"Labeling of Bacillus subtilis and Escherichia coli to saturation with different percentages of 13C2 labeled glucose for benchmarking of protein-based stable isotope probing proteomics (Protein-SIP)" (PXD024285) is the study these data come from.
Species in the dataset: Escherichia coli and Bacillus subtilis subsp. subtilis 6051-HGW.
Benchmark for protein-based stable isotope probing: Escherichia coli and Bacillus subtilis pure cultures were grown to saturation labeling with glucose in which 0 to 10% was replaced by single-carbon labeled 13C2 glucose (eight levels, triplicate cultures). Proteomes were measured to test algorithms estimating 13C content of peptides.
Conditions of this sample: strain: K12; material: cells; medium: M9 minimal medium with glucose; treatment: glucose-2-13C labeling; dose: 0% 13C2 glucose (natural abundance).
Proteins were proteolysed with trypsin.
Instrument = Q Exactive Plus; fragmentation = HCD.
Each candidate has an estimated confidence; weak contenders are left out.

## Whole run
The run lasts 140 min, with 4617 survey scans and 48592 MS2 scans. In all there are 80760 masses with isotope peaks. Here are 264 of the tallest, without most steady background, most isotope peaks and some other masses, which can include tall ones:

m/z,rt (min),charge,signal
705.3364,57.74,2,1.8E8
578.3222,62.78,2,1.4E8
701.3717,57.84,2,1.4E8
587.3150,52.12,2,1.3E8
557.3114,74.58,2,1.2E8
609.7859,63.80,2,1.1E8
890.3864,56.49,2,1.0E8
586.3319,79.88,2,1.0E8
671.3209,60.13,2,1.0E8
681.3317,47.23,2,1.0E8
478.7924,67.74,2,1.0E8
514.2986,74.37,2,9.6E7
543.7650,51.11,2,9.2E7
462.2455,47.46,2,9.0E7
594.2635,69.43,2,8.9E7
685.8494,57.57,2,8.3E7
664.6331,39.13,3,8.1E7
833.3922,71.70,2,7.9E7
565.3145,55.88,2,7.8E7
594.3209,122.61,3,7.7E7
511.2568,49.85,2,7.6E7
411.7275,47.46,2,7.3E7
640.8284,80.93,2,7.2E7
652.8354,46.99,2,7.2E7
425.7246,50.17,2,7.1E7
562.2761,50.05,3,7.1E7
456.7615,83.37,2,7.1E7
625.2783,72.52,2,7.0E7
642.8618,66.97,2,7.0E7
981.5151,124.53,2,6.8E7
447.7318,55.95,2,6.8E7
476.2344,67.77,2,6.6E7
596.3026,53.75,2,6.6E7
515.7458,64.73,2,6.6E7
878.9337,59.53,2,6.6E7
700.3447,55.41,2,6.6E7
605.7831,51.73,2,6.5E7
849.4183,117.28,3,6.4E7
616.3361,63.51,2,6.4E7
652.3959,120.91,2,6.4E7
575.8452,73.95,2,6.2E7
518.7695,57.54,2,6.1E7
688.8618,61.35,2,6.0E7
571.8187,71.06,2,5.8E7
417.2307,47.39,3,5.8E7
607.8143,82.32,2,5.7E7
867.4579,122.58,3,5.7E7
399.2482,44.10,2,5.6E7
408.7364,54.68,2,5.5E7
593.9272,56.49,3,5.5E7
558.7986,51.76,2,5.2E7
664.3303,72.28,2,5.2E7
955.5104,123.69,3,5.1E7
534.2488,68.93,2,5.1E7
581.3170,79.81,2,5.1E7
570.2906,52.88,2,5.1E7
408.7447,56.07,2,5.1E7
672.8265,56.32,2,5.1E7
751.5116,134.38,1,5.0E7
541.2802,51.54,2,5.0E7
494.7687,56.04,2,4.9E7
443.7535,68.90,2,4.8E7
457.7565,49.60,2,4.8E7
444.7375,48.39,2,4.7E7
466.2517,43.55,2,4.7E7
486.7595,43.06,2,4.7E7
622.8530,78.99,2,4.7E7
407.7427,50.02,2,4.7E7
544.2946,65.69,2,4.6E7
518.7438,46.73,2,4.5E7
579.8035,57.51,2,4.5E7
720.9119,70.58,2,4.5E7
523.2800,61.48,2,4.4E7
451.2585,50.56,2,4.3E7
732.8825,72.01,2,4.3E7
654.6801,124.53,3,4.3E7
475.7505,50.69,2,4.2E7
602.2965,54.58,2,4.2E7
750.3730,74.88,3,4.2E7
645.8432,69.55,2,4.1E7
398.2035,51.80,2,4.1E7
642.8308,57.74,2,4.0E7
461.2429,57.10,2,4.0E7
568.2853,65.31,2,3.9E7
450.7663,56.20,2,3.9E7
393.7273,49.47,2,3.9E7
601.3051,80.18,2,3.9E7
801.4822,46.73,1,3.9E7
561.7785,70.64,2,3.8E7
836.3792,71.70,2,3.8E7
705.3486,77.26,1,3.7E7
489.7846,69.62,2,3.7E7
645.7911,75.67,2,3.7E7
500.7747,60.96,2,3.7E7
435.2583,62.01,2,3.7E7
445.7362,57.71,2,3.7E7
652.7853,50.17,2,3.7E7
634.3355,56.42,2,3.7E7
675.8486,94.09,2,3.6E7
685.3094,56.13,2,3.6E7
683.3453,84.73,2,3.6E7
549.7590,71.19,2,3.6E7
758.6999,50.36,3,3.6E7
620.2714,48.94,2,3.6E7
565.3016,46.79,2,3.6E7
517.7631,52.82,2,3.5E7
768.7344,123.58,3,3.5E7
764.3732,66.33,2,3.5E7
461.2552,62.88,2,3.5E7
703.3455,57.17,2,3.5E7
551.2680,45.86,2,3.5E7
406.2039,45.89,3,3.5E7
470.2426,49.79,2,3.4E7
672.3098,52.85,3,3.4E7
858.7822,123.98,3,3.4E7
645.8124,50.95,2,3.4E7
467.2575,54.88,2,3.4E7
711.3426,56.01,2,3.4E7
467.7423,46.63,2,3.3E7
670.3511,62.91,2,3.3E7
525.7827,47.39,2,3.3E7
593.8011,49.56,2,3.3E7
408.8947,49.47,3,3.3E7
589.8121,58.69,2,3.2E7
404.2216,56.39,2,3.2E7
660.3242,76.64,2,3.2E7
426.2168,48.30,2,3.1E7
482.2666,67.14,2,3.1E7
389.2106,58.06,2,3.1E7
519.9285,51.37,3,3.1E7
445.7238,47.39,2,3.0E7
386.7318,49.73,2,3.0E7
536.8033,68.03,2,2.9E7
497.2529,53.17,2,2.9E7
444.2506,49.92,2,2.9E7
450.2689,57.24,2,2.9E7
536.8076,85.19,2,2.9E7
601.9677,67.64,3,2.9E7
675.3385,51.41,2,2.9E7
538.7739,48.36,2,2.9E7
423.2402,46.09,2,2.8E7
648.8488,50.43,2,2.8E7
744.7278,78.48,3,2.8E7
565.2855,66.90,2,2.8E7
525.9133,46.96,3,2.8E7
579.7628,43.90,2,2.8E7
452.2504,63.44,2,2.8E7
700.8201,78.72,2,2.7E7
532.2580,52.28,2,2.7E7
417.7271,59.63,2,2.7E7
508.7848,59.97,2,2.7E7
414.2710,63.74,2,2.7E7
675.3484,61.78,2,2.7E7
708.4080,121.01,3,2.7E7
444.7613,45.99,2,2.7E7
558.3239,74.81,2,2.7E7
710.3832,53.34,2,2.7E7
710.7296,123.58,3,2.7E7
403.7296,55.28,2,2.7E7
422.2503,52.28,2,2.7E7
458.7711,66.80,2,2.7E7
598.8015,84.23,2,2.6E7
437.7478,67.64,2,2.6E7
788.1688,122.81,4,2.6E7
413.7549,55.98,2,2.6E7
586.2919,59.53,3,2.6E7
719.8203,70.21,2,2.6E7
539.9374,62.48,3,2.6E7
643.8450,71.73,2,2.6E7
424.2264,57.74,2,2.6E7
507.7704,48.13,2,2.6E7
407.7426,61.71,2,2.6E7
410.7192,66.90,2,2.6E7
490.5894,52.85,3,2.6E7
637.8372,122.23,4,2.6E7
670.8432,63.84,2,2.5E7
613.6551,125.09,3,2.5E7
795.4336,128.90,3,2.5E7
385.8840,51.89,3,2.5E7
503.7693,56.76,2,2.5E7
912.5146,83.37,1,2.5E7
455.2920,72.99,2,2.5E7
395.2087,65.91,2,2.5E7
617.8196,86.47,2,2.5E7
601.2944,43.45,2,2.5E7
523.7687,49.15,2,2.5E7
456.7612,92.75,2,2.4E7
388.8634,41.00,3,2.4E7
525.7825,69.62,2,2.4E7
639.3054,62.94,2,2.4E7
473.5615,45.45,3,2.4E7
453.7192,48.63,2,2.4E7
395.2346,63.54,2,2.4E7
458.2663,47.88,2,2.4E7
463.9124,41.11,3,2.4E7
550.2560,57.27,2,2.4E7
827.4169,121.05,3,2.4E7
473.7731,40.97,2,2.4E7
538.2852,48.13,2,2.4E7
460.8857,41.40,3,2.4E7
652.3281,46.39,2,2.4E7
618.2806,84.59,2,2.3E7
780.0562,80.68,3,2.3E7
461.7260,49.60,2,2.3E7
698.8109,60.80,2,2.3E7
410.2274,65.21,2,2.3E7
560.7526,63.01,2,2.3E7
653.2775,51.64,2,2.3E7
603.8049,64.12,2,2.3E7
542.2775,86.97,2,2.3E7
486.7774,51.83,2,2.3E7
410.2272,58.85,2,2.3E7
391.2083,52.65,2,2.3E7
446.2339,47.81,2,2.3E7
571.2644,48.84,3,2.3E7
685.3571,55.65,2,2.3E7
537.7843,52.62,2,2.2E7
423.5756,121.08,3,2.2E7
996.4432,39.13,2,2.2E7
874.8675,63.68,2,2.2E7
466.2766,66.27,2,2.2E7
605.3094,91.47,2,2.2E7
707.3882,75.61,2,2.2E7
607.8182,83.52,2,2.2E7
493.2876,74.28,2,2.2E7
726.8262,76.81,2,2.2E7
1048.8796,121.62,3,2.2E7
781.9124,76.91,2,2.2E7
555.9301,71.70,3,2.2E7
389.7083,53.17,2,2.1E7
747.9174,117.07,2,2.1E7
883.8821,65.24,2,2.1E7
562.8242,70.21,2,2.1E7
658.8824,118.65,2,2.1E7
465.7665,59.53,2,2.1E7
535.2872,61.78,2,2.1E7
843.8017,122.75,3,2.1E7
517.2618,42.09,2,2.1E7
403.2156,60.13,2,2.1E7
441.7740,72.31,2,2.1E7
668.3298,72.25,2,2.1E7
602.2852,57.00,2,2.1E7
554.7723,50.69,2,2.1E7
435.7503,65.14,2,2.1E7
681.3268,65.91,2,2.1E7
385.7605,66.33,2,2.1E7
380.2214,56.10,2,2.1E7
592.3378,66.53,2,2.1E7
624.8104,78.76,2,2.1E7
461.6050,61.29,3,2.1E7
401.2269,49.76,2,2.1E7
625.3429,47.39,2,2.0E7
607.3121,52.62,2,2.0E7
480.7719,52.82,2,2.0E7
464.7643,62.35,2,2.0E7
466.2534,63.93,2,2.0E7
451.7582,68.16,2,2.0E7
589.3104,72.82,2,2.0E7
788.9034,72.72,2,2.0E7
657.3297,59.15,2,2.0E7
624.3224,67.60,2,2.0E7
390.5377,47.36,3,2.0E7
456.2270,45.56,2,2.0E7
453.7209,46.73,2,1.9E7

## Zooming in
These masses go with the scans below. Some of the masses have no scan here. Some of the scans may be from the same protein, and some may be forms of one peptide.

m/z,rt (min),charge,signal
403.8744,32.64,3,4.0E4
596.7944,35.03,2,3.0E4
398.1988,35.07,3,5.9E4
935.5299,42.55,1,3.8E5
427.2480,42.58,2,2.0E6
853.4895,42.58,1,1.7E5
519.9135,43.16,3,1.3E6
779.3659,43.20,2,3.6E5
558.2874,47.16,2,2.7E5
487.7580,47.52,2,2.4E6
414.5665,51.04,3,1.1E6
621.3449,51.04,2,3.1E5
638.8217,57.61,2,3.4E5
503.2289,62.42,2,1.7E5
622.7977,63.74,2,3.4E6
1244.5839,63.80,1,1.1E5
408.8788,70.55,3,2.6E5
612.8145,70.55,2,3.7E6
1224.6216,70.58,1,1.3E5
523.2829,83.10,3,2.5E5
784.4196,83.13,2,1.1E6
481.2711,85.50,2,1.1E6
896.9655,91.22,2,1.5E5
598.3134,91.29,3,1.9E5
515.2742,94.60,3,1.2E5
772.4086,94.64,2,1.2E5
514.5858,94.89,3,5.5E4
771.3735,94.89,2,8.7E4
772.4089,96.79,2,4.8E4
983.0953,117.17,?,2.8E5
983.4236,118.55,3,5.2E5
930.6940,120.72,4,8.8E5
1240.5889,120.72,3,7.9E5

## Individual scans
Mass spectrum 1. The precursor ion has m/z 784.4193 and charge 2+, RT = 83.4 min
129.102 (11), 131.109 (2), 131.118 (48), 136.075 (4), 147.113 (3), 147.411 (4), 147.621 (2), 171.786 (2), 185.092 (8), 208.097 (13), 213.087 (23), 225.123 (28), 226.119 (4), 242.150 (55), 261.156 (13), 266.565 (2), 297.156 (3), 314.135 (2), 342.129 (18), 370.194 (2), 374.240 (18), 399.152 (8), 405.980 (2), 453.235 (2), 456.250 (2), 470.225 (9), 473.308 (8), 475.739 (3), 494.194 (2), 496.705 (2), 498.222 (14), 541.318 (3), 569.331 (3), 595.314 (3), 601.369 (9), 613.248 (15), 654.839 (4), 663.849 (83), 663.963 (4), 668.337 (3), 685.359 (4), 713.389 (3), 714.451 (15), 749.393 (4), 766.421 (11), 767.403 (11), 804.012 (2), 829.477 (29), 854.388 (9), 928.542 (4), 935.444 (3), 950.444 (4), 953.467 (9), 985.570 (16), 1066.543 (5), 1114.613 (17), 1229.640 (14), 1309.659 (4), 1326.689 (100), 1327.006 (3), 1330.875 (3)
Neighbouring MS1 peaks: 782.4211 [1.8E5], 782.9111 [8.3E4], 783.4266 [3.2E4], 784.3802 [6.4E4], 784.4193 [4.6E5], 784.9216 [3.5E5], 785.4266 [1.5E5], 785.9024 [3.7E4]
Proposed peptide: LQPDEGVDIQVLNK
P(correct): 0.99
From: Glucose-6-phosphate 1-dehydrogenase (zwf, P0AC53)
Assigned peaks:
| m/z | ion |
|---|---|
| 129.10 | y1-H2O |
| 147.11 | y1 |
| 185.09 | int. PD-CO |
| 213.09 | int. PD |
| 225.12 | b2-NH3 |
| 226.12 | int. QP |
| 242.15 | b2 |
| 261.16 | y2 |
| 342.13 | int. PDE |
| 374.24 | y3 |
| 399.15 | int. PDEG |
| 473.31 | y4 |
| 498.22 | int. PDEGV |
| 601.37 | y5 |
| 613.25 | int. PDEGVD |
| 654.84 | y12-H2O 2+ |
| 663.85 | y12 2+ |
| 714.45 | y6 |
| 829.48 | y7 |
| 854.39 | b8 |
| 928.54 | y8 |
| 950.44 | b9-NH3 |
| 985.57 | y9 |
| 1114.61 | y10 |
| 1229.64 | y11 |
| 1309.66 | y12-NH3 |
| 1326.69 | y12 |

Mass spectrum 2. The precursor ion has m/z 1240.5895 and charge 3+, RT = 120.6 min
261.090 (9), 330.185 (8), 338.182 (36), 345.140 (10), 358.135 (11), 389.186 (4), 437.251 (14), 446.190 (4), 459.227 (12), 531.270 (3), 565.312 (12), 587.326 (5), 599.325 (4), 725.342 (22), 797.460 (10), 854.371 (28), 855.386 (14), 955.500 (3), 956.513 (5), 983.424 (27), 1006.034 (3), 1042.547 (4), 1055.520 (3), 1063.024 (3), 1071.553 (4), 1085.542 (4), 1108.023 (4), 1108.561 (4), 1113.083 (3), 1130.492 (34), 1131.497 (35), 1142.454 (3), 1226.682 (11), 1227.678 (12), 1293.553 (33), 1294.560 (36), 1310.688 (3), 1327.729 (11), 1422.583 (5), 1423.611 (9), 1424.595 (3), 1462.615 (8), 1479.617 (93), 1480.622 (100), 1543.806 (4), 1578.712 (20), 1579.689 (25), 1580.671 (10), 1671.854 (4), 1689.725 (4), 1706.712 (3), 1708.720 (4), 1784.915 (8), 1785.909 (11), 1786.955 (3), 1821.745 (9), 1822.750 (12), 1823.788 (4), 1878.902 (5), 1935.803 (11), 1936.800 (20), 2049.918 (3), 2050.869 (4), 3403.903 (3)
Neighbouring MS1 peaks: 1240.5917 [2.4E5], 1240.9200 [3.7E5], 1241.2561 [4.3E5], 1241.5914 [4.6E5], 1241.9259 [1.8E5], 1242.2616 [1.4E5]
Proposed peptide: VVMEKPLGTSLATSQEINDQVGEYFEEC[Carbamidomethyl]QVYR
P(correct): 0.99
From: Glucose-6-phosphate 1-dehydrogenase (zwf, P0AC53)
Assigned peaks:
| m/z | ion |
|---|---|
| 261.09 | int. ME |
| 330.19 | b3 |
| 338.18 | y2 |
| 345.14 | int. SQE |
| 358.14 | int. NDQ |
| 389.19 | int. MEK |
| 437.25 | y3 |
| 446.19 | int. TSQE |
| 459.23 | b4 |
| 565.31 | y4 |
| 587.33 | b5 |
| 725.34 | y5 |
| 797.46 | b7 |
| 854.37 | y6 |
| 983.42 | y7 |
| 1042.55 | b10 |
| 1063.02 | b20-NH3 2+ |
| 1071.55 | b20 2+ |
| 1130.49 | y8 |
| 1131.50 | y8 13C |
| 1226.68 | b12 |
| 1227.68 | b12 13C |
| 1293.55 | y9 |
| 1294.56 | y9 13C |
| 1310.69 | b13-NH3 |
| 1327.73 | b13 |
| 1422.58 | y10 |
| 1462.62 | y11-NH3 |
| 1479.62 | y11 |
| 1480.62 | y11 13C |
| 1578.71 | y12 |
| 1671.85 | b16 |
| 1689.73 | y13-NH3 |
| 1784.92 | b17 |
| 1785.91 | b17 13C |
| 1821.75 | y14 |
| 1822.75 | y14 13C |
| 1935.80 | y15 |
| 1936.80 | y15 13C |

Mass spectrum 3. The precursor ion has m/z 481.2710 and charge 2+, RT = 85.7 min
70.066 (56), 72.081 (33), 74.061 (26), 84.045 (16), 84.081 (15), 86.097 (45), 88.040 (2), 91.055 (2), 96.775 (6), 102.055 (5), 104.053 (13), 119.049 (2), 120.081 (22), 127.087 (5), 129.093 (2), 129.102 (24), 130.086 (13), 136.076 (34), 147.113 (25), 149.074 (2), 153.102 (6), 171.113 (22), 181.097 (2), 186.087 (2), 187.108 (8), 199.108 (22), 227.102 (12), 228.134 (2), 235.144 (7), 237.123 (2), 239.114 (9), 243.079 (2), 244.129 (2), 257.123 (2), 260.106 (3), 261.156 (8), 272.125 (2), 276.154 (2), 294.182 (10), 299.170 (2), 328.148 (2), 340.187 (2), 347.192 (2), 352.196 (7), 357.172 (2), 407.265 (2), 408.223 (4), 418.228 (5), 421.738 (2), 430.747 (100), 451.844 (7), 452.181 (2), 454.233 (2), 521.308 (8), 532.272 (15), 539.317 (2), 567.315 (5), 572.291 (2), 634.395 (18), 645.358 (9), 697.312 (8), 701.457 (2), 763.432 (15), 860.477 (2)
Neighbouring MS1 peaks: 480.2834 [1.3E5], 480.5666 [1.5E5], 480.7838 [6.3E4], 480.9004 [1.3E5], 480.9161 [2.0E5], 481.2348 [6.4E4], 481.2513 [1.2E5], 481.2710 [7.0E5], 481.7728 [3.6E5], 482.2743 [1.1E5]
Proposed peptide: TPELNLFK
P(correct): 0.99
From: Glucose-6-phosphate 1-dehydrogenase (zwf, P0AC53)
Assigned peaks:
| m/z | ion |
|---|---|
| 70.07 | Imm-P |
| 74.06 | a1 |
| 84.05 | Imm-E-H2O |
| 84.08 | Imm-K-NH3 |
| 86.10 | Imm-L/I |
| 102.06 | Imm-E |
| 120.08 | Imm-F |
| 129.10 | y1-H2O |
| 130.09 | y1-NH3 |
| 147.11 | y1 |
| 171.11 | a2 |
| 181.10 | b2-H2O |
| 199.11 | b2 |
| 227.10 | int. PE |
| 228.13 | int. LN |
| 261.16 | y4 2+ |
| 294.18 | y2 |
| 328.15 | b3 |
| 340.19 | int. PEL |
| 407.27 | y3 |
| 421.74 | y7-H2O 2+ |
| 430.75 | y7 2+ |
| 521.31 | y4 |
| 567.32 | int. PELNL |
| 634.40 | y5 |
| 763.43 | y6 |
| 860.48 | y7 |
Likely interfering peptide: THLTEDVINAAEK (3+, m/z 480.92): b2 239.11, y2 276.15, y3 347.19, b3 352.20, y4 418.23, y5 532.27, y6 645.36, b6 697.31

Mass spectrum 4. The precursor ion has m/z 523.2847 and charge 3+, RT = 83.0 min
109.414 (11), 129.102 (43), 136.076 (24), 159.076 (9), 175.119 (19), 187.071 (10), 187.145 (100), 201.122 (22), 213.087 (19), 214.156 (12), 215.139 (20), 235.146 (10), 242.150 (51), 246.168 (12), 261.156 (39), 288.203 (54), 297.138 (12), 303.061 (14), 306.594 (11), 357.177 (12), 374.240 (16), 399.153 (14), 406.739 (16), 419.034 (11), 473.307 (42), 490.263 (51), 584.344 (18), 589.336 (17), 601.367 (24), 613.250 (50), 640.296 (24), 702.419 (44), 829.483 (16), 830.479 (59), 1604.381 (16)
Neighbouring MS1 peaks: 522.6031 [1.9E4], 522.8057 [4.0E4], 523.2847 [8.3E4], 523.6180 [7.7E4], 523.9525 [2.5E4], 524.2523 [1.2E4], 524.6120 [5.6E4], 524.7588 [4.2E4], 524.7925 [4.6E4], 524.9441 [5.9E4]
The same neutral mass as scan 1, in a different charge state and at about the same time. Recurring here: scan 1's b2, y2, y3, y4, y5 and y7.
Proposed peptide: LQPDEGVDIQVLNK
P(correct): 0.99
From: Glucose-6-phosphate 1-dehydrogenase (zwf, P0AC53)
Assigned peaks:
| m/z | ion |
|---|---|
| 129.10 | y1-H2O |
| 214.16 | a2 |
| 242.15 | b2 |
| 261.16 | y2 |
| 357.18 | int. DIQ |
| 374.24 | y3 |
| 399.15 | int. PDEG |
| 473.31 | y4 |
| 584.34 | y5-NH3 |
| 601.37 | y5 |
| 613.25 | int. PDEGVD |
| 640.30 | b6 |
| 829.48 | y7 |

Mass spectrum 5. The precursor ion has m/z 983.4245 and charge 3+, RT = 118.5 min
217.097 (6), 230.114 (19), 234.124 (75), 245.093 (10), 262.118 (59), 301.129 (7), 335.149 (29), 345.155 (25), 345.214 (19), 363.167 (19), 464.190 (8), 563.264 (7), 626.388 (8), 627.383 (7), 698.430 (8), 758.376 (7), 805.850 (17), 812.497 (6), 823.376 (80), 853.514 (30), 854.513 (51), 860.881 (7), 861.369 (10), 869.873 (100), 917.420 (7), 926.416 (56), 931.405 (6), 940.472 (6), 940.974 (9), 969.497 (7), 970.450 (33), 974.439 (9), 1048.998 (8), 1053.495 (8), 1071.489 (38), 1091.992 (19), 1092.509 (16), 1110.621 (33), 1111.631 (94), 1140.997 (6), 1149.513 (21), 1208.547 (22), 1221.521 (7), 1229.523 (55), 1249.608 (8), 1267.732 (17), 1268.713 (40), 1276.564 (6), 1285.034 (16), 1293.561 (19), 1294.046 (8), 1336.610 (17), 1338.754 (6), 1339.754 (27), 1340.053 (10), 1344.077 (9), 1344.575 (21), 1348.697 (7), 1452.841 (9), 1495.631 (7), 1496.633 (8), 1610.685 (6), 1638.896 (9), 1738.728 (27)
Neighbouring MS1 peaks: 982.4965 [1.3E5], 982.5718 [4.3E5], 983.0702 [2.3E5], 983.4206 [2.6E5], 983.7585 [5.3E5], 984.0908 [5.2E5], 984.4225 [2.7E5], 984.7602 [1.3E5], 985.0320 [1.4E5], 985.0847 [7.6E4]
Proposed peptide: NFTQC[Carbamidomethyl]DSMLIGANC[Carbamidomethyl]GAHTFPYVEC[Carbamidomethyl]R
P(correct): 0.99
From: Iron-sulfur cluster assembly protein SufB (sufB, P77522)
Assigned peaks:
| m/z | ion |
|---|---|
| 230.11 | int. TQ |
| 234.12 | a2 |
| 245.09 | b2-NH3 |
| 262.12 | b2 |
| 335.15 | y2 |
| 345.16 | b3-H2O |
| 363.17 | b3 |
| 464.19 | y3 |
| 563.26 | y4 |
| 805.85 | y13 2+ |
| 823.38 | y6 |
| 860.88 | y15-H2O 2+ |
| 861.37 | y15-NH3 2+ |
| 869.87 | y15 2+ |
| 917.42 | y16-H2O 2+ |
| 926.42 | y16 2+ |
| 970.45 | y7 |
| 974.44 | y17-NH3 2+ |
| 1053.50 | y8-H2O |
| 1071.49 | y8 |
| 1091.99 | y19 2+ |
| 1141.00 | y20-NH3 2+ |
| 1149.51 | y20 2+ |
| 1208.55 | y9 |
| 1229.52 | y21 2+ |
| 1285.03 | y22-NH3 2+ |
| 1293.56 | y22 2+ |
| 1336.61 | y11 |
| 1344.08 | y23 2+ |
| 1344.58 | y23 2+ 13C |
| 1496.63 | y12 |
| 1610.69 | y13 |
| 1738.73 | y15 |

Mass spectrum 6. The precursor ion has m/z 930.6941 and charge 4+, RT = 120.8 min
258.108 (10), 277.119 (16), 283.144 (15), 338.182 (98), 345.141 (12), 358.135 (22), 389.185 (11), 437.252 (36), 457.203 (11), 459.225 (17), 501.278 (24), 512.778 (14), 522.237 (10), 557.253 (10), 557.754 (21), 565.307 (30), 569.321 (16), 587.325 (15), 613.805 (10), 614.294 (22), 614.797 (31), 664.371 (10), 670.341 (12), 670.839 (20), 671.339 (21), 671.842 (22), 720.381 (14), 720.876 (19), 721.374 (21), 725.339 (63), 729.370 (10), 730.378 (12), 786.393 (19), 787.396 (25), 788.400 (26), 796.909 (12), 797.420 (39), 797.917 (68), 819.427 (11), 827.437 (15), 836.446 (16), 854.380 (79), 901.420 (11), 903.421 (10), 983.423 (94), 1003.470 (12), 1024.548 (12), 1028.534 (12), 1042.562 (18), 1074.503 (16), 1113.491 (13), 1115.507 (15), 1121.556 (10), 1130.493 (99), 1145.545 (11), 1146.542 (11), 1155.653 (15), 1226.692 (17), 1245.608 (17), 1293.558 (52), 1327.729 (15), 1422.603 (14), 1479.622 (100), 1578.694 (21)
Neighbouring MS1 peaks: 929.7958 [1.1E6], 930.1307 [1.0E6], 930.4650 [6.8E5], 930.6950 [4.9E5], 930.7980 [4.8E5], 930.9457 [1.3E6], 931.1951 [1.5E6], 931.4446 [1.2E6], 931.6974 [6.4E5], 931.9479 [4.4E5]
The same neutral mass as scan 2, in a different charge state and at about the same time. Recurring here: scan 2's y5, y6, y7, y8, y9, y10, y11 and y12.
Proposed peptide: VVMEKPLGTSLATSQEINDQVGEYFEEC[Carbamidomethyl]QVYR
P(correct): 0.99
From: Glucose-6-phosphate 1-dehydrogenase (zwf, P0AC53)
Assigned peaks:
| m/z | ion |
|---|---|
| 258.11 | int. QE |
| 277.12 | int. FE |
| 338.18 | y2 |
| 345.14 | int. SQE |
| 358.14 | int. NDQ |
| 389.19 | int. MEK |
| 437.25 | y3 |
| 457.20 | int. NDQV |
| 459.23 | b4 |
| 512.78 | b10-H2O 2+ |
| 565.31 | y4 |
| 569.32 | b5-H2O |
| 587.33 | b5 |
| 664.37 | b13 2+ |
| 725.34 | y5 |
| 827.44 | b16-H2O 2+ |
| 836.45 | b16 2+ |
| 854.38 | y6 |
| 983.42 | y7 |
| 1024.55 | b10-H2O |
| 1042.56 | b10 |
| 1130.49 | y8 |
| 1155.65 | b11 |
| 1226.69 | b12 |
| 1293.56 | y9 |
| 1327.73 | b13 |
| 1422.60 | y10 |
| 1479.62 | y11 |
| 1578.69 | y12 |

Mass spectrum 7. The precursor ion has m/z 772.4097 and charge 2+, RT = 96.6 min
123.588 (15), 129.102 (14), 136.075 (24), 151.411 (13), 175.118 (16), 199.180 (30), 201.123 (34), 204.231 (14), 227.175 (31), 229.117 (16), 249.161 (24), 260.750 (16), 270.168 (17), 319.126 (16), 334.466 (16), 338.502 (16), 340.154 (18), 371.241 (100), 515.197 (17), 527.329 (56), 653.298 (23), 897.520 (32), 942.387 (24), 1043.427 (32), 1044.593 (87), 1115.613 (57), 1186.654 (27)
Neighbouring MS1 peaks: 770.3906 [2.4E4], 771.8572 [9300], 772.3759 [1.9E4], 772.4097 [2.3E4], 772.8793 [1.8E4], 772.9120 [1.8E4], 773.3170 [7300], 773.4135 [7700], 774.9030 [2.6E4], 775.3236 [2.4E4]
Proposed peptide: EVEAAFEQLGVPVR
P(correct): 0.99
From: Iron-sulfur cluster assembly protein SufB (sufB, P77522)
Assigned peaks:
| m/z | ion |
|---|---|
| 175.12 | y1 |
| 201.12 | a2 |
| 229.12 | b2 |
| 340.15 | b3-H2O |
| 371.24 | y3 |
| 527.33 | y5 |
| 897.52 | y8 |
| 1044.59 | y9 |
| 1115.61 | y10 |
| 1186.65 | y11 |

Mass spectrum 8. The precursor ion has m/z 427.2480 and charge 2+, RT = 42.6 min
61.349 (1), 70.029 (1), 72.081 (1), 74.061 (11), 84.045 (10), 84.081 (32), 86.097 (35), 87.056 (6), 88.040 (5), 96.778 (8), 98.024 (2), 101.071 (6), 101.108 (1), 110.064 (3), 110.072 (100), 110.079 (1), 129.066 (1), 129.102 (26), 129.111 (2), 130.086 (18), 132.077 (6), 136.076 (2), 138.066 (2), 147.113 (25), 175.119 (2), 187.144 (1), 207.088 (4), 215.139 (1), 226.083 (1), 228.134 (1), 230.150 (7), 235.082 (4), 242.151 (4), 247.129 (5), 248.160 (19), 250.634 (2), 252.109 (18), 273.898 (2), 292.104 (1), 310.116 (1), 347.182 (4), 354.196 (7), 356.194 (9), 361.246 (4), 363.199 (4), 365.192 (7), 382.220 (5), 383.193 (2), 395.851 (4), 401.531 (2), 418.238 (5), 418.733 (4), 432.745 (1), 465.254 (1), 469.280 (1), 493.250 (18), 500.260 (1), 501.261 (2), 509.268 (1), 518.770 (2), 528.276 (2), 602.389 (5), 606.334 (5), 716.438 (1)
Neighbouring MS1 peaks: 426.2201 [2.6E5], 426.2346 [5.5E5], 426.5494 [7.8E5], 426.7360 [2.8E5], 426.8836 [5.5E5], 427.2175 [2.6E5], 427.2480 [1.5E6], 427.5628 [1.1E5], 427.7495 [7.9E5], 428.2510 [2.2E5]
Proposed peptide: HNLQITK
P(correct): 0.99
From: Glucose-6-phosphate 1-dehydrogenase (zwf, P0AC53)
Assigned peaks:
| m/z | ion |
|---|---|
| 74.06 | Imm-T |
| 84.05 | Imm-Q-NH3 |
| 84.08 | Imm-K-NH3 |
| 86.10 | Imm-L/I |
| 87.06 | Imm-N |
| 101.07 | Imm-Q |
| 101.11 | Imm-K |
| 110.07 | Imm-H |
| 129.10 | y1-H2O |
| 130.09 | y1-NH3 |
| 147.11 | y1 |
| 187.14 | int. IT-CO |
| 215.14 | int. IT |
| 228.13 | int. NL |
| 230.15 | y2-H2O |
| 235.08 | b2-NH3 |
| 242.15 | int. LQ |
| 247.13 | b4 2+ |
| 248.16 | y2 |
| 252.11 | b2 |
| 347.18 | b3-H2O |
| 354.20 | b6 2+ |
| 356.19 | int. NLQ |
| 361.25 | y3 |
| 365.19 | b3 |
| 418.24 | precursor-H2O 2+ |
| 418.73 | precursor-NH3 2+ |
| 465.25 | a4 |
| 469.28 | int. NLQI |
| 493.25 | b4 |
| 602.39 | y5 |
| 606.33 | b5 |
| 716.44 | y6 |

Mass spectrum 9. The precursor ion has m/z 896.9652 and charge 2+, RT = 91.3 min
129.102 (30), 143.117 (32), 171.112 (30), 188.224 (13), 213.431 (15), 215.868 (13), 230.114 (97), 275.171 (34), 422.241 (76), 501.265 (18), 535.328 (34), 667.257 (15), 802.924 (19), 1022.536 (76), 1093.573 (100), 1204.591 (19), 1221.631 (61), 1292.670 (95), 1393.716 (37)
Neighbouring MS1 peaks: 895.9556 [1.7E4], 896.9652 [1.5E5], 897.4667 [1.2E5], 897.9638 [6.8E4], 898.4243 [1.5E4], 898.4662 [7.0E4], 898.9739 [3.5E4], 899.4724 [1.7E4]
Proposed peptide: AVTQTAQAC[Carbamidomethyl]DLVIFGAK
P(correct): 0.99
From: Glucose-6-phosphate 1-dehydrogenase (zwf, P0AC53)
Assigned peaks:
| m/z | ion |
|---|---|
| 129.10 | y1-H2O |
| 143.12 | a2 |
| 171.11 | b2 |
| 230.11 | int. TQ |
| 275.17 | y3 |
| 422.24 | y4 |
| 501.27 | b5 |
| 535.33 | y5 |
| 1022.54 | y9 |
| 1093.57 | y10 |
| 1221.63 | y11 |
| 1292.67 | y12 |
| 1393.72 | y13 |

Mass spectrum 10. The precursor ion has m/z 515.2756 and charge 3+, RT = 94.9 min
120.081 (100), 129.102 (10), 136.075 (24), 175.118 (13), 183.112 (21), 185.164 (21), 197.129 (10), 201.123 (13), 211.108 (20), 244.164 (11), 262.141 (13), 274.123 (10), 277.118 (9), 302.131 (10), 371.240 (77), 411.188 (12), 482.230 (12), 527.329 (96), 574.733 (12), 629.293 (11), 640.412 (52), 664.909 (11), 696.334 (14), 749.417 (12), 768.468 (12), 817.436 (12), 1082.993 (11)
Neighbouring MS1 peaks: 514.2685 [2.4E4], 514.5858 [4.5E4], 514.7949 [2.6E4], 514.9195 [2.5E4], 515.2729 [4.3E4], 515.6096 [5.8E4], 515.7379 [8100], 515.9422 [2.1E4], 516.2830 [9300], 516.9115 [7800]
The same neutral mass as scan 7, in a different charge state, but 2 min earlier. Recurring here: that scan's y1, y3 and y5.
Proposed peptide: EVEAAFEQLGVPVR
P(correct): 0.90
From: Iron-sulfur cluster assembly protein SufB (sufB, P77522)
Assigned peaks:
| m/z | ion |
|---|---|
| 120.08 | Imm-F |
| 175.12 | y1 |
| 197.13 | int. VP |
| 201.12 | a2 |
| 211.11 | b2-H2O |
| 277.12 | int. FE |
| 371.24 | y3 |
| 411.19 | b4-H2O |
| 527.33 | y5 |
| 629.29 | b6-H2O |
| 640.41 | y6 |
| 768.47 | y7 |

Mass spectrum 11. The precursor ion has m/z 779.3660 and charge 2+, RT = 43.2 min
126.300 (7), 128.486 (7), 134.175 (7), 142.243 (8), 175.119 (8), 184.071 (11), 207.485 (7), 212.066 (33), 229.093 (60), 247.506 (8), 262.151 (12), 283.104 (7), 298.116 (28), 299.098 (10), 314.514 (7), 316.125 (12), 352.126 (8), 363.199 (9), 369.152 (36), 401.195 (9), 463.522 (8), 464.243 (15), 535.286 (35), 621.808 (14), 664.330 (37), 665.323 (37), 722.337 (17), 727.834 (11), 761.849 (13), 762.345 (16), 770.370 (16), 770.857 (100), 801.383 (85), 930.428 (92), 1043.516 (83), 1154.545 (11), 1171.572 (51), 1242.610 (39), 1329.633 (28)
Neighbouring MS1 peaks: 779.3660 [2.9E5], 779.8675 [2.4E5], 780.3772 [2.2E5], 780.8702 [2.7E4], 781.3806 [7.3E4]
Proposed peptide: NNSAQLEHEATTSR
P(correct): 0.99
From: Iron-sulfur cluster assembly protein SufB (sufB, P77522)
Assigned peaks:
| m/z | ion |
|---|---|
| 175.12 | y1 |
| 212.07 | b2-NH3 |
| 229.09 | b2 |
| 262.15 | y2 |
| 298.12 | b3-H2O |
| 299.10 | b3-NH3 |
| 316.13 | b3 |
| 363.20 | y3 |
| 369.15 | b4-H2O |
| 401.20 | y7 2+ |
| 464.24 | y4 |
| 535.29 | y5 |
| 621.81 | y11 2+ |
| 664.33 | y6 |
| 665.32 | y12 2+ |
| 722.34 | y13 2+ |
| 770.37 | precursor-H2O 2+ |
| 770.86 | precursor-NH3 2+ |
| 801.38 | y7 |
| 930.43 | y8 |
| 1043.52 | y9 |
| 1154.55 | y10-NH3 |
| 1171.57 | y10 |
| 1242.61 | y11 |
| 1329.63 | y12 |

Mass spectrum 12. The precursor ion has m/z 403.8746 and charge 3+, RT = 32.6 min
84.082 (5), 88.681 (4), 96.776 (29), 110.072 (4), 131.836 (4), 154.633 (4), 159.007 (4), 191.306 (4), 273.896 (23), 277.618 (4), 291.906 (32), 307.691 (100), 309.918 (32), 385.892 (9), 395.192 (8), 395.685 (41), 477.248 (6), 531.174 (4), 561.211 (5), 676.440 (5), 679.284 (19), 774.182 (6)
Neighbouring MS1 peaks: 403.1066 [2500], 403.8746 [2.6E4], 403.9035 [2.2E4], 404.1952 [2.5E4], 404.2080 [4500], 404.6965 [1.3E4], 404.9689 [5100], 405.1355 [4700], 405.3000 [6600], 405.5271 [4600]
Proposed peptide: QQHSDVRPSR
P(correct): 0.60
Competing matches: none of these, probability 0.40
From: Uncharacterized protein YjbR (yjbR, P0AF51), if the peptide is right
Assigned peaks:
| m/z | ion |
|---|---|
| 110.07 | Imm-H |
| 307.69 | y5 2+ |
| 477.25 | y8 2+ |

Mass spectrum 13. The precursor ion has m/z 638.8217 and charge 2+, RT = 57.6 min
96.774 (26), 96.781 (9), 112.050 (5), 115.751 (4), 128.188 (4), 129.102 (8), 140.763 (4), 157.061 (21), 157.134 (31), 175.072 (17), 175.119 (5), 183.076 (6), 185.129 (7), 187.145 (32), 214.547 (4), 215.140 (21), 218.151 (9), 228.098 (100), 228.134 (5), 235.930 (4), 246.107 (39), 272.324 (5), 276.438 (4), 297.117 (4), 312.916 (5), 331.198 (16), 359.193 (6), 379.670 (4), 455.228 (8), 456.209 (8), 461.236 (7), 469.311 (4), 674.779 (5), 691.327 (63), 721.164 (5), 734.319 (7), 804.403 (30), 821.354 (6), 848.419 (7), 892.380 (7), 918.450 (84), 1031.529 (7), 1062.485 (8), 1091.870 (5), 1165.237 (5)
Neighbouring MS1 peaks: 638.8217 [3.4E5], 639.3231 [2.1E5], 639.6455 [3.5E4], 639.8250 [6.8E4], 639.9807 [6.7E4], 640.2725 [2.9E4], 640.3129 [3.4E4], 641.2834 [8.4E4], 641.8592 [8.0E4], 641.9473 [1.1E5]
Proposed peptide: SSAINLTENEAK
P(correct): 0.99
From: DNA topoisomerase 3 (topB, P14294)
Assigned peaks:
| m/z | ion |
|---|---|
| 129.10 | y1-H2O |
| 157.06 | b2-H2O |
| 157.13 | int. AI-CO |
| 175.07 | b2 |
| 185.13 | int. AI |
| 187.15 | int. LT-CO |
| 215.14 | int. LT |
| 218.15 | y2 |
| 228.10 | b3-H2O |
| 228.13 | int. IN |
| 246.11 | b3 |
| 331.20 | a4 |
| 359.19 | b4 |
| 455.23 | b5-H2O |
| 456.21 | b5-NH3 |
| 461.24 | y4 |
| 691.33 | y6 |
| 804.40 | y7 |
| 918.45 | y8 |
| 1031.53 | y9 |

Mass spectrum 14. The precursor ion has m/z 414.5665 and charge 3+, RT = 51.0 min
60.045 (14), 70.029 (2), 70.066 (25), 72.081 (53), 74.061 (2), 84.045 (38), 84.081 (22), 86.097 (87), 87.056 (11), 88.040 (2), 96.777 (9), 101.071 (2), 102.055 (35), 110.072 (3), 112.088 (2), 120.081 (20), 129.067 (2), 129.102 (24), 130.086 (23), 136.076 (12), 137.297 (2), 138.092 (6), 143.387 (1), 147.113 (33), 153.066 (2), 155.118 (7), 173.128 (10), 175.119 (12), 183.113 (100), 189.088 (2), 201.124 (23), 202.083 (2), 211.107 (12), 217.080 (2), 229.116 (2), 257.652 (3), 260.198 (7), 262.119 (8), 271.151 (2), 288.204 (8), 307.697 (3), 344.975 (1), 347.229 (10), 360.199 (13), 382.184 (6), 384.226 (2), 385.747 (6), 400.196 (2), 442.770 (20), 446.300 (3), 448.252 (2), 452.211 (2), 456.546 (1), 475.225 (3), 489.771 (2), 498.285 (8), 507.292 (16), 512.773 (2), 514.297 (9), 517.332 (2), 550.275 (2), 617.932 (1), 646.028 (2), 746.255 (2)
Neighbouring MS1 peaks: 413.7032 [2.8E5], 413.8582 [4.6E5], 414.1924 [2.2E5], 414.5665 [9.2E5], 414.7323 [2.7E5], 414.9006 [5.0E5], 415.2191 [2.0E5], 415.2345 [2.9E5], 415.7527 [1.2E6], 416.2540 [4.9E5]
Proposed peptide: EVENRPAVSLK
P(correct): 0.99
From: Uncharacterized protein YjbR (yjbR, P0AF51)
Assigned peaks:
| m/z | ion |
|---|---|
| 60.05 | Imm-S |
| 70.07 | Imm-P |
| 72.08 | Imm-V |
| 74.06 | y1 2+ |
| 84.05 | Imm-E-H2O |
| 84.08 | Imm-K-NH3 |
| 86.10 | Imm-L/I |
| 87.06 | Imm-N |
| 102.06 | a1 |
| 112.09 | Imm-R-NH3 |
| 129.10 | y1-H2O |
| 130.09 | y1-NH3 |
| 147.11 | y1 |
| 201.12 | a2 |
| 211.11 | b2-H2O |
| 229.12 | b2 |
| 260.20 | y2 |
| 271.15 | int. NR |
| 307.70 | y6 2+ |
| 347.23 | y3 |
| 382.18 | int. ENR-H2O |
| 385.75 | y7 2+ |
| 400.20 | int. ENR |
| 442.77 | y8 2+ |
| 446.30 | y4 |
| 498.29 | y9-H2O 2+ |
| 507.29 | y9 2+ |
| 517.33 | y5 |

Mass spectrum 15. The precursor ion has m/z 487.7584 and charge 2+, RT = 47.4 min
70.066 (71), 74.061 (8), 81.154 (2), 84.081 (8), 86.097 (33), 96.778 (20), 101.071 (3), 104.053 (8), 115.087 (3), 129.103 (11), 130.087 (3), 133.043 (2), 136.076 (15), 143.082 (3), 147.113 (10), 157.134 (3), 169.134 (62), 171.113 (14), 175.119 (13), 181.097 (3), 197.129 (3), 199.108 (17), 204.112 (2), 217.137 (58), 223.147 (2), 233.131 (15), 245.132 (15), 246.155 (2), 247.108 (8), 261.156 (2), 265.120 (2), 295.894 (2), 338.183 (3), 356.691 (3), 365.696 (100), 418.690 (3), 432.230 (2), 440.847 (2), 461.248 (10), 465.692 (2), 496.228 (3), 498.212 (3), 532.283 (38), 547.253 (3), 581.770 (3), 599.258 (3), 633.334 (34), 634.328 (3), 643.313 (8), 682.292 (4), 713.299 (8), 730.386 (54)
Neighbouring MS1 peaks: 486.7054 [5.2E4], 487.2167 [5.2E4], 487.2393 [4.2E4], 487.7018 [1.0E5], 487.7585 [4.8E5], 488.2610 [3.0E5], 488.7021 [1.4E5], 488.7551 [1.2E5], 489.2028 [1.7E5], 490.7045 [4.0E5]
Proposed peptide: IMPTATNAR
P(correct): 0.99
From: Iron-sulfur cluster assembly protein SufB (sufB, P77522)
Assigned peaks:
| m/z | ion |
|---|---|
| 70.07 | Imm-P |
| 74.06 | Imm-T |
| 86.10 | Imm-L/I |
| 104.05 | Imm-M |
| 171.11 | int. PT-CO |
| 175.12 | y1 |
| 181.10 | int. PT-H2O |
| 199.11 | int. PT |
| 217.14 | a2 |
| 245.13 | b2 |
| 246.16 | y2 |
| 356.69 | y7-H2O 2+ |
| 365.70 | y7 2+ |
| 461.25 | y4 |
| 532.28 | y5 |
| 633.33 | y6 |
| 730.39 | y7 |

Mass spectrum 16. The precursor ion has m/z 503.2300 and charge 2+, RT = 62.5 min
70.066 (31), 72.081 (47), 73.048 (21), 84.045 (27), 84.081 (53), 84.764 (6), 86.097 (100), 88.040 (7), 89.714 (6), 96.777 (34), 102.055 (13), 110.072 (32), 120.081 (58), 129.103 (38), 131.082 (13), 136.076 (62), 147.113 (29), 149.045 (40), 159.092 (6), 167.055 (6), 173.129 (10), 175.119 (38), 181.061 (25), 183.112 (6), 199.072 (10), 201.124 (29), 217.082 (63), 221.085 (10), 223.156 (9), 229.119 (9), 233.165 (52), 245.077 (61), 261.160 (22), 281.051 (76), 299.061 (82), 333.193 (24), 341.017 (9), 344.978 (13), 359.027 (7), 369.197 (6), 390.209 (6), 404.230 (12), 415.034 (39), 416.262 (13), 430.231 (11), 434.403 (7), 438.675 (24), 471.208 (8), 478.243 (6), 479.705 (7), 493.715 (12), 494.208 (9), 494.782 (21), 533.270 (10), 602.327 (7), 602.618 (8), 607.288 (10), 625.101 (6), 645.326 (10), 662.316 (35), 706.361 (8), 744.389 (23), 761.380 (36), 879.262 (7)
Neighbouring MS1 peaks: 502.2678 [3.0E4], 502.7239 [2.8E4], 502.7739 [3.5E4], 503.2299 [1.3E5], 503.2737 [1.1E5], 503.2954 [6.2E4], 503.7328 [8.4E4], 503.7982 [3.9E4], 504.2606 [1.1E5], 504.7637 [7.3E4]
Proposed peptide: DEVEEAWK
P(correct): 0.99
From: Glucose-6-phosphate 1-dehydrogenase (zwf, P0AC53)
Assigned peaks:
| m/z | ion |
|---|---|
| 72.08 | Imm-V |
| 84.05 | Imm-E-H2O |
| 84.08 | Imm-K-NH3 |
| 88.04 | a1 |
| 102.06 | Imm-E |
| 129.10 | y1-H2O |
| 147.11 | y1 |
| 159.09 | Imm-W |
| 217.08 | a2 |
| 245.08 | b2 |
| 333.19 | y2 |
| 404.23 | y3 |
| 533.27 | y4 |
| 662.32 | y5 |
| 761.38 | y6 |

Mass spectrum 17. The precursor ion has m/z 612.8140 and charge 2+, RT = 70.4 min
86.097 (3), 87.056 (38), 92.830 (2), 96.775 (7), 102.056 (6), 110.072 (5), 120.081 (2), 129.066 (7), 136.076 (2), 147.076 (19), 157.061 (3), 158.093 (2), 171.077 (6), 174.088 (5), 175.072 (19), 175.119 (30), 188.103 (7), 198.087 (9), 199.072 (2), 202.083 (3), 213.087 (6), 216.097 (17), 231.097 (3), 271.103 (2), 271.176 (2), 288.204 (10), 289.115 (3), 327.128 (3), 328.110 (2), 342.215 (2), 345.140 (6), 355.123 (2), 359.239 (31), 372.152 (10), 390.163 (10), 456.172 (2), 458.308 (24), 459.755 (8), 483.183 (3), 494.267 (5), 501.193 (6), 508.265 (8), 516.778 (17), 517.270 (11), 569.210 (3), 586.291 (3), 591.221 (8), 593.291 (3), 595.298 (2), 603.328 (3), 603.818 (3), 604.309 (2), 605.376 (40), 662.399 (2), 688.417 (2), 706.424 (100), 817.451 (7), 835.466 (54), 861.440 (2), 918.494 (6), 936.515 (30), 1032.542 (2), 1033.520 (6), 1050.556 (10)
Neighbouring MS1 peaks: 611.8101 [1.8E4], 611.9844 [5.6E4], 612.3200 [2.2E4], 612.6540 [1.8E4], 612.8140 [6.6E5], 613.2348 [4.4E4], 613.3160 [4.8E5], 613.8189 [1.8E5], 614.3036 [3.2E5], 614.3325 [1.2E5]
Proposed peptide: SSNTETFVAIR
P(correct): 0.99
From: Glucose-6-phosphate 1-dehydrogenase (zwf, P0AC53)
Assigned peaks:
| m/z | ion |
|---|---|
| 86.10 | Imm-L/I |
| 87.06 | Imm-N |
| 102.06 | Imm-E |
| 120.08 | Imm-F |
| 147.08 | a2 |
| 157.06 | b2-H2O |
| 158.09 | y1-NH3 |
| 174.09 | int. SN-CO |
| 175.07 | b2 |
| 175.12 | y1 |
| 188.10 | int. NT-CO |
| 198.09 | int. NT-H2O |
| 202.08 | int. SN |
| 213.09 | int. TE-H2O |
| 216.10 | int. NT |
| 231.10 | int. TE |
| 271.10 | b3-H2O |
| 271.18 | y2-NH3 |
| 288.20 | y2 |
| 289.12 | b3 |
| 327.13 | int. NTE-H2O |
| 342.22 | y3-NH3 |
| 345.14 | int. NTE |
| 359.24 | y3 |
| 372.15 | b4-H2O |
| 390.16 | b4 |
| 458.31 | y4 |
| 459.76 | y8-H2O 2+ |
| 501.19 | b5-H2O |
| 516.78 | y9-H2O 2+ |
| 517.27 | y9-NH3 2+ |
| 605.38 | y5 |
| 688.42 | y6-H2O |
| 706.42 | y6 |
| 817.45 | y7-H2O |
| 835.47 | y7 |
| 936.52 | y8 |
| 1032.54 | y9-H2O |
| 1050.56 | y9 |

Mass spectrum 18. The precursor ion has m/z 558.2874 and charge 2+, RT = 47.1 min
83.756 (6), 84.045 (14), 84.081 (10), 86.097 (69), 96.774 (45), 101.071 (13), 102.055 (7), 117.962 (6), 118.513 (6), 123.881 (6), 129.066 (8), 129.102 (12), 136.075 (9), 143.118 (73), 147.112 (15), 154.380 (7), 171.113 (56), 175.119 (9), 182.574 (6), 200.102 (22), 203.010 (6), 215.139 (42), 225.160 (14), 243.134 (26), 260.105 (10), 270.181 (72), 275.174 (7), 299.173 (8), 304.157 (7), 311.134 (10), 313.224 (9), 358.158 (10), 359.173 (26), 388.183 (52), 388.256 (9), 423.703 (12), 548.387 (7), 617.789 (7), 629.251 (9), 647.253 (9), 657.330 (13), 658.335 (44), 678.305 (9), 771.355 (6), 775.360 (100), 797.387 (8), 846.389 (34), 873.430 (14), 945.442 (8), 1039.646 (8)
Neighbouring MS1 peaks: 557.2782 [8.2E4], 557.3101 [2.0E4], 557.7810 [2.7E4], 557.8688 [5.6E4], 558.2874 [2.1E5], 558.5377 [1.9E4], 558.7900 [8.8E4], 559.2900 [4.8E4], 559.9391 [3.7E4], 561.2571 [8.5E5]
Proposed peptide: GIVAPGSGGSADK
P(correct): 0.80
Competing matches: none of these, probability 0.20
From: DNA topoisomerase 3 (topB, P14294), if the peptide is right
Assigned peaks:
| m/z | ion |
|---|---|
| 84.08 | Imm-K-NH3 |
| 86.10 | Imm-L/I |
| 129.10 | y1-H2O |
| 143.12 | a2 |
| 147.11 | y1 |
| 171.11 | b2 |
| 270.18 | b3 |
| 388.18 | y9 2+ |
| 423.70 | y10 2+ |
| 678.31 | y8 |
| 775.36 | y9 |
| 846.39 | y10 |

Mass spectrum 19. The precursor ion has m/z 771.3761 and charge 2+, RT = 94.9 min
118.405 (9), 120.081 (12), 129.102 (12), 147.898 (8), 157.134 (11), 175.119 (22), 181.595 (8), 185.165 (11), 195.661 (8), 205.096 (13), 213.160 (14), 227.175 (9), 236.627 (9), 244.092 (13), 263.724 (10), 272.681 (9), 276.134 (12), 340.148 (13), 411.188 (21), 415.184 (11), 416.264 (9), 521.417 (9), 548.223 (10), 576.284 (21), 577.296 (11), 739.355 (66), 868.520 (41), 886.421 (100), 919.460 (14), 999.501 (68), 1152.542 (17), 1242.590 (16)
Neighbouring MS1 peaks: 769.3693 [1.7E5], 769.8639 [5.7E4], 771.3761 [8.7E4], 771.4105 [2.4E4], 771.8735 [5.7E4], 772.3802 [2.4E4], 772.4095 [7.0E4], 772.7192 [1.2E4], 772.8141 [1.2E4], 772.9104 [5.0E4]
Proposed peptide: IGEDQLFYC[Carbamidomethyl]LQR
P(correct): 0.99
From: Iron-sulfur cluster assembly protein SufB (sufB, P77522)
Assigned peaks:
| m/z | ion |
|---|---|
| 120.08 | Imm-F |
| 175.12 | y1 |
| 244.09 | int. DQ |
| 415.18 | b4 |
| 416.26 | y3 |
| 576.28 | y4 |
| 739.36 | y5 |
| 886.42 | y6 |
| 999.50 | y7 |
| 1242.59 | y9 |

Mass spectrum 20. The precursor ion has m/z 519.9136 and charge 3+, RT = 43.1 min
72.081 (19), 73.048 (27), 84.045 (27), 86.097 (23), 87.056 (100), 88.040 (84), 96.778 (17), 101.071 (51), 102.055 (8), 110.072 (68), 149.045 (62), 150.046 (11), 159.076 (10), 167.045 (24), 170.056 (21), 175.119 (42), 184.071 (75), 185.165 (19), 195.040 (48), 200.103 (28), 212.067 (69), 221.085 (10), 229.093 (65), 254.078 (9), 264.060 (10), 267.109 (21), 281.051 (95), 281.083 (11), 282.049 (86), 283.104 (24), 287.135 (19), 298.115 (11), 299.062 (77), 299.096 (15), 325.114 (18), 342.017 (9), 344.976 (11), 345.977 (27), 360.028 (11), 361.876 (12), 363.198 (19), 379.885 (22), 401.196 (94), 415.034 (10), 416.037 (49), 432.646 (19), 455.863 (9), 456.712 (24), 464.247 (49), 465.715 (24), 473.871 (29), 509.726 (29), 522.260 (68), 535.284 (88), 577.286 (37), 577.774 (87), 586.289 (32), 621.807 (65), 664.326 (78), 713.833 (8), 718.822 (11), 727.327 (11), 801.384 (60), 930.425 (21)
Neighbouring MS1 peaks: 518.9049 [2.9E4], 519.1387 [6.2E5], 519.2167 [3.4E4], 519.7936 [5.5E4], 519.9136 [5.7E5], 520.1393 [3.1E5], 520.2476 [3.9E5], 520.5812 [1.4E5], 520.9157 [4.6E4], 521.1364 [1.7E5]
Same neutral mass as scan 11, at another charge and at about the same time. Shared peaks include scan 11's y3, y4, y5, y6, y7, y7 2+, y8 and y11 2+.
Proposed peptide: NNSAQLEHEATTSR
P(correct): 0.99
From: Iron-sulfur cluster assembly protein SufB (sufB, P77522)
Assigned peaks:
| m/z | ion |
|---|---|
| 84.05 | Imm-E-H2O |
| 86.10 | Imm-L/I |
| 87.06 | a1 |
| 101.07 | Imm-Q |
| 102.06 | Imm-E |
| 110.07 | Imm-H |
| 159.08 | int. SA |
| 175.12 | y1 |
| 200.10 | int. AQ |
| 212.07 | b2-NH3 |
| 229.09 | b2 |
| 267.11 | int. EH |
| 287.14 | int. SAQ |
| 298.12 | b3-H2O |
| 299.10 | b3-NH3 |
| 363.20 | y3 |
| 401.20 | y7 2+ |
| 456.71 | y8-H2O 2+ |
| 464.25 | y4 |
| 465.72 | y8 2+ |
| 522.26 | y9 2+ |
| 535.28 | y5 |
| 577.29 | y10-H2O 2+ |
| 577.77 | y10-NH3 2+ |
| 586.29 | y10 2+ |
| 621.81 | y11 2+ |
| 664.33 | y6 |
| 713.83 | y13-NH3 2+ |
| 801.38 | y7 |
| 930.43 | y8 |

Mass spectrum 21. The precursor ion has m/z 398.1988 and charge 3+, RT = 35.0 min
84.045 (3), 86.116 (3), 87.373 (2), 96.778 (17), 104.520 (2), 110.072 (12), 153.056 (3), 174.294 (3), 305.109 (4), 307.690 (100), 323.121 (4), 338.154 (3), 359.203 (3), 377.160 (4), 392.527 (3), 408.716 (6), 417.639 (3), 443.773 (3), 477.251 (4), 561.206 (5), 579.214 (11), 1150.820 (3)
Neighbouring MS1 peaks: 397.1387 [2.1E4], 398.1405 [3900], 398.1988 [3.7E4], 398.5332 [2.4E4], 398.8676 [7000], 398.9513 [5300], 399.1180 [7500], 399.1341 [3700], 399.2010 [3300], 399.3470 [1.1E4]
Proposed peptide: [Gln->pyro-Glu]-QQHSDVRPSR
P(correct): 0.90
From: Uncharacterized protein YjbR (yjbR, P0AF51)
Assigned peaks:
| m/z | ion |
|---|---|
| 84.05 | a1 |
| 110.07 | Imm-H |
| 307.69 | y5 2+ |
| 359.20 | y3 |
| 377.16 | b3 |
| 392.53 | precursor-NH3 3+ |
| 408.72 | y7 2+ |
| 477.25 | y8 2+ |
| 561.21 | b5-H2O |
| 579.21 | b5 |

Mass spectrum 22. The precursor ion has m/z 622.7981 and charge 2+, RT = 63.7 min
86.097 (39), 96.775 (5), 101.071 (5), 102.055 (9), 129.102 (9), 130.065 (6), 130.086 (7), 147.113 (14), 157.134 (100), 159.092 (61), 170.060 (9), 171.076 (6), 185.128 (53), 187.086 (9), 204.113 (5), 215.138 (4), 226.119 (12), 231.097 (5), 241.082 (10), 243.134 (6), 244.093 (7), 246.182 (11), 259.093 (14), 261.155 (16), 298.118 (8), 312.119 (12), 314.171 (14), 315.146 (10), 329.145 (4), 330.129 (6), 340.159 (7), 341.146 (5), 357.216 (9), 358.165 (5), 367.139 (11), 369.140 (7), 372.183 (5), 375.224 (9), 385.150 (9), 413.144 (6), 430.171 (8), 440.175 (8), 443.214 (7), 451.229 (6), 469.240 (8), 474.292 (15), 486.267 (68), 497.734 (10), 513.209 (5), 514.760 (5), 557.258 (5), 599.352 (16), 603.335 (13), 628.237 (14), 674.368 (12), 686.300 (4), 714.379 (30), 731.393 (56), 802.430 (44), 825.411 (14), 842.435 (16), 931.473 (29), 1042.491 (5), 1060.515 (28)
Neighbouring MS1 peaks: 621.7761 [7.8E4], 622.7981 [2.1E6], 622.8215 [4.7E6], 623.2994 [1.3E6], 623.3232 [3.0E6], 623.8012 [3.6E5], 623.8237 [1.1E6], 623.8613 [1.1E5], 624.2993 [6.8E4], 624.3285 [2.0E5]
Proposed peptide: ESWQDLPQNK
P(correct): 0.99
From: Glucose-6-phosphate 1-dehydrogenase (zwf, P0AC53)
Assigned peaks:
| m/z | ion |
|---|---|
| 86.10 | Imm-L/I |
| 101.07 | Imm-Q |
| 102.06 | a1 |
| 129.10 | y1-H2O |
| 130.09 | y1-NH3 |
| 147.11 | y1 |
| 159.09 | Imm-W |
| 261.16 | y2 |
| 340.16 | int. PQN |
| 372.18 | y3-NH3 |
| 385.15 | b3-H2O |
| 430.17 | int. WQD |
| 469.24 | y4-NH3 |
| 486.27 | y4 |
| 513.21 | b4-H2O |
| 514.76 | y8 2+ |
| 599.35 | y5 |
| 628.24 | b5-H2O |
| 714.38 | y6 |
| 825.41 | y7-NH3 |
| 842.44 | y7 |
Likely interfering peptide: ALEEAGAEVEVK (2+, m/z 622.82): b2 185.13, y2 246.18, b3 314.17, y3 375.22, b4 443.21, y4 474.29, y5 603.34, y6 674.37, y7 731.39, y8 802.43, y9 931.47, y10 1060.52

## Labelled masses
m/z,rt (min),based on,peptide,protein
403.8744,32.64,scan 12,QQHSDVRPSR (uncertain),"yjbR, if the peptide is right"
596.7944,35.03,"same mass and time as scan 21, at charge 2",[Gln->pyro-Glu]-QQHSDVRPSR,yjbR
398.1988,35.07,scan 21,[Gln->pyro-Glu]-QQHSDVRPSR,yjbR
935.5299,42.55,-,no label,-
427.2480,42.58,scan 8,HNLQITK,zwf
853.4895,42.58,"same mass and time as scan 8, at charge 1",HNLQITK,zwf
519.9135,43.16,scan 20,NNSAQLEHEATTSR,sufB
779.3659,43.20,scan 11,NNSAQLEHEATTSR,sufB
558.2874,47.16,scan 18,GIVAPGSGGSADK (uncertain),"topB, if the peptide is right"
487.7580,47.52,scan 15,IMPTATNAR,sufB
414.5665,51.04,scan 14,EVENRPAVSLK,yjbR
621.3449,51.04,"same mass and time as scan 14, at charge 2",EVENRPAVSLK,yjbR
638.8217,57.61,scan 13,SSAINLTENEAK,topB
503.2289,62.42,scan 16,DEVEEAWK,zwf
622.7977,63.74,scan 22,ESWQDLPQNK,zwf
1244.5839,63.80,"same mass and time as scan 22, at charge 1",ESWQDLPQNK,zwf
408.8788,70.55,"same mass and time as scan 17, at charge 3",SSNTETFVAIR,zwf
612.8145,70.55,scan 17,SSNTETFVAIR,zwf
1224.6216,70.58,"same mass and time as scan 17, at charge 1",SSNTETFVAIR,zwf
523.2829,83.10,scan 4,LQPDEGVDIQVLNK,zwf
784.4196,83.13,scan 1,LQPDEGVDIQVLNK,zwf
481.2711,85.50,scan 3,TPELNLFK,zwf
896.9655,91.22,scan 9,AVTQTAQAC[Carbamidomethyl]DLVIFGAK,zwf
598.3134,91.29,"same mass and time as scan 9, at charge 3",AVTQTAQAC[Carbamidomethyl]DLVIFGAK,zwf
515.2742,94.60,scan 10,EVEAAFEQLGVPVR,sufB
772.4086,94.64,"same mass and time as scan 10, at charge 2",EVEAAFEQLGVPVR,sufB
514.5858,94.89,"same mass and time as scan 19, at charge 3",IGEDQLFYC[Carbamidomethyl]LQR,sufB
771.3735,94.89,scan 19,IGEDQLFYC[Carbamidomethyl]LQR,sufB
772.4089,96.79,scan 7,EVEAAFEQLGVPVR,sufB
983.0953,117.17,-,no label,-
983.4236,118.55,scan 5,NFTQC[Carbamidomethyl]DSMLIGANC[Carbamidomethyl]GAHTFPYVEC[Carbamidomethyl]R,sufB
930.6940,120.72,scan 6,VVMEKPLGTSLATSQEINDQVGEYFEEC[Carbamidomethyl]QVYR,zwf
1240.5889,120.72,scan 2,VVMEKPLGTSLATSQEINDQVGEYFEEC[Carbamidomethyl]QVYR,zwf

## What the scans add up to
- Scans 1, 2, 3, 4, 6, 8, 9, 16, 17 and 22: 8 peptides of Glucose-6-phosphate 1-dehydrogenase (zwf, P0AC53). These scans cover residues 2-18, 143-174, 310-320, 354-371, 376-389, 397-403 and 440-447 of its 491 residues.
- Scans 5, 7, 10, 11, 15, 19 and 20: 5 peptides of Iron-sulfur cluster assembly protein SufB (sufB, P77522). These scans cover residues 122-135 and 392-451 of its 495 residues.
- Scans 14 and 21: 2 peptides of Uncharacterized protein YjbR (yjbR, P0AF51). These scans cover residues 41-51 and 62-71 of its 118 residues. Scan 12 may belong here too.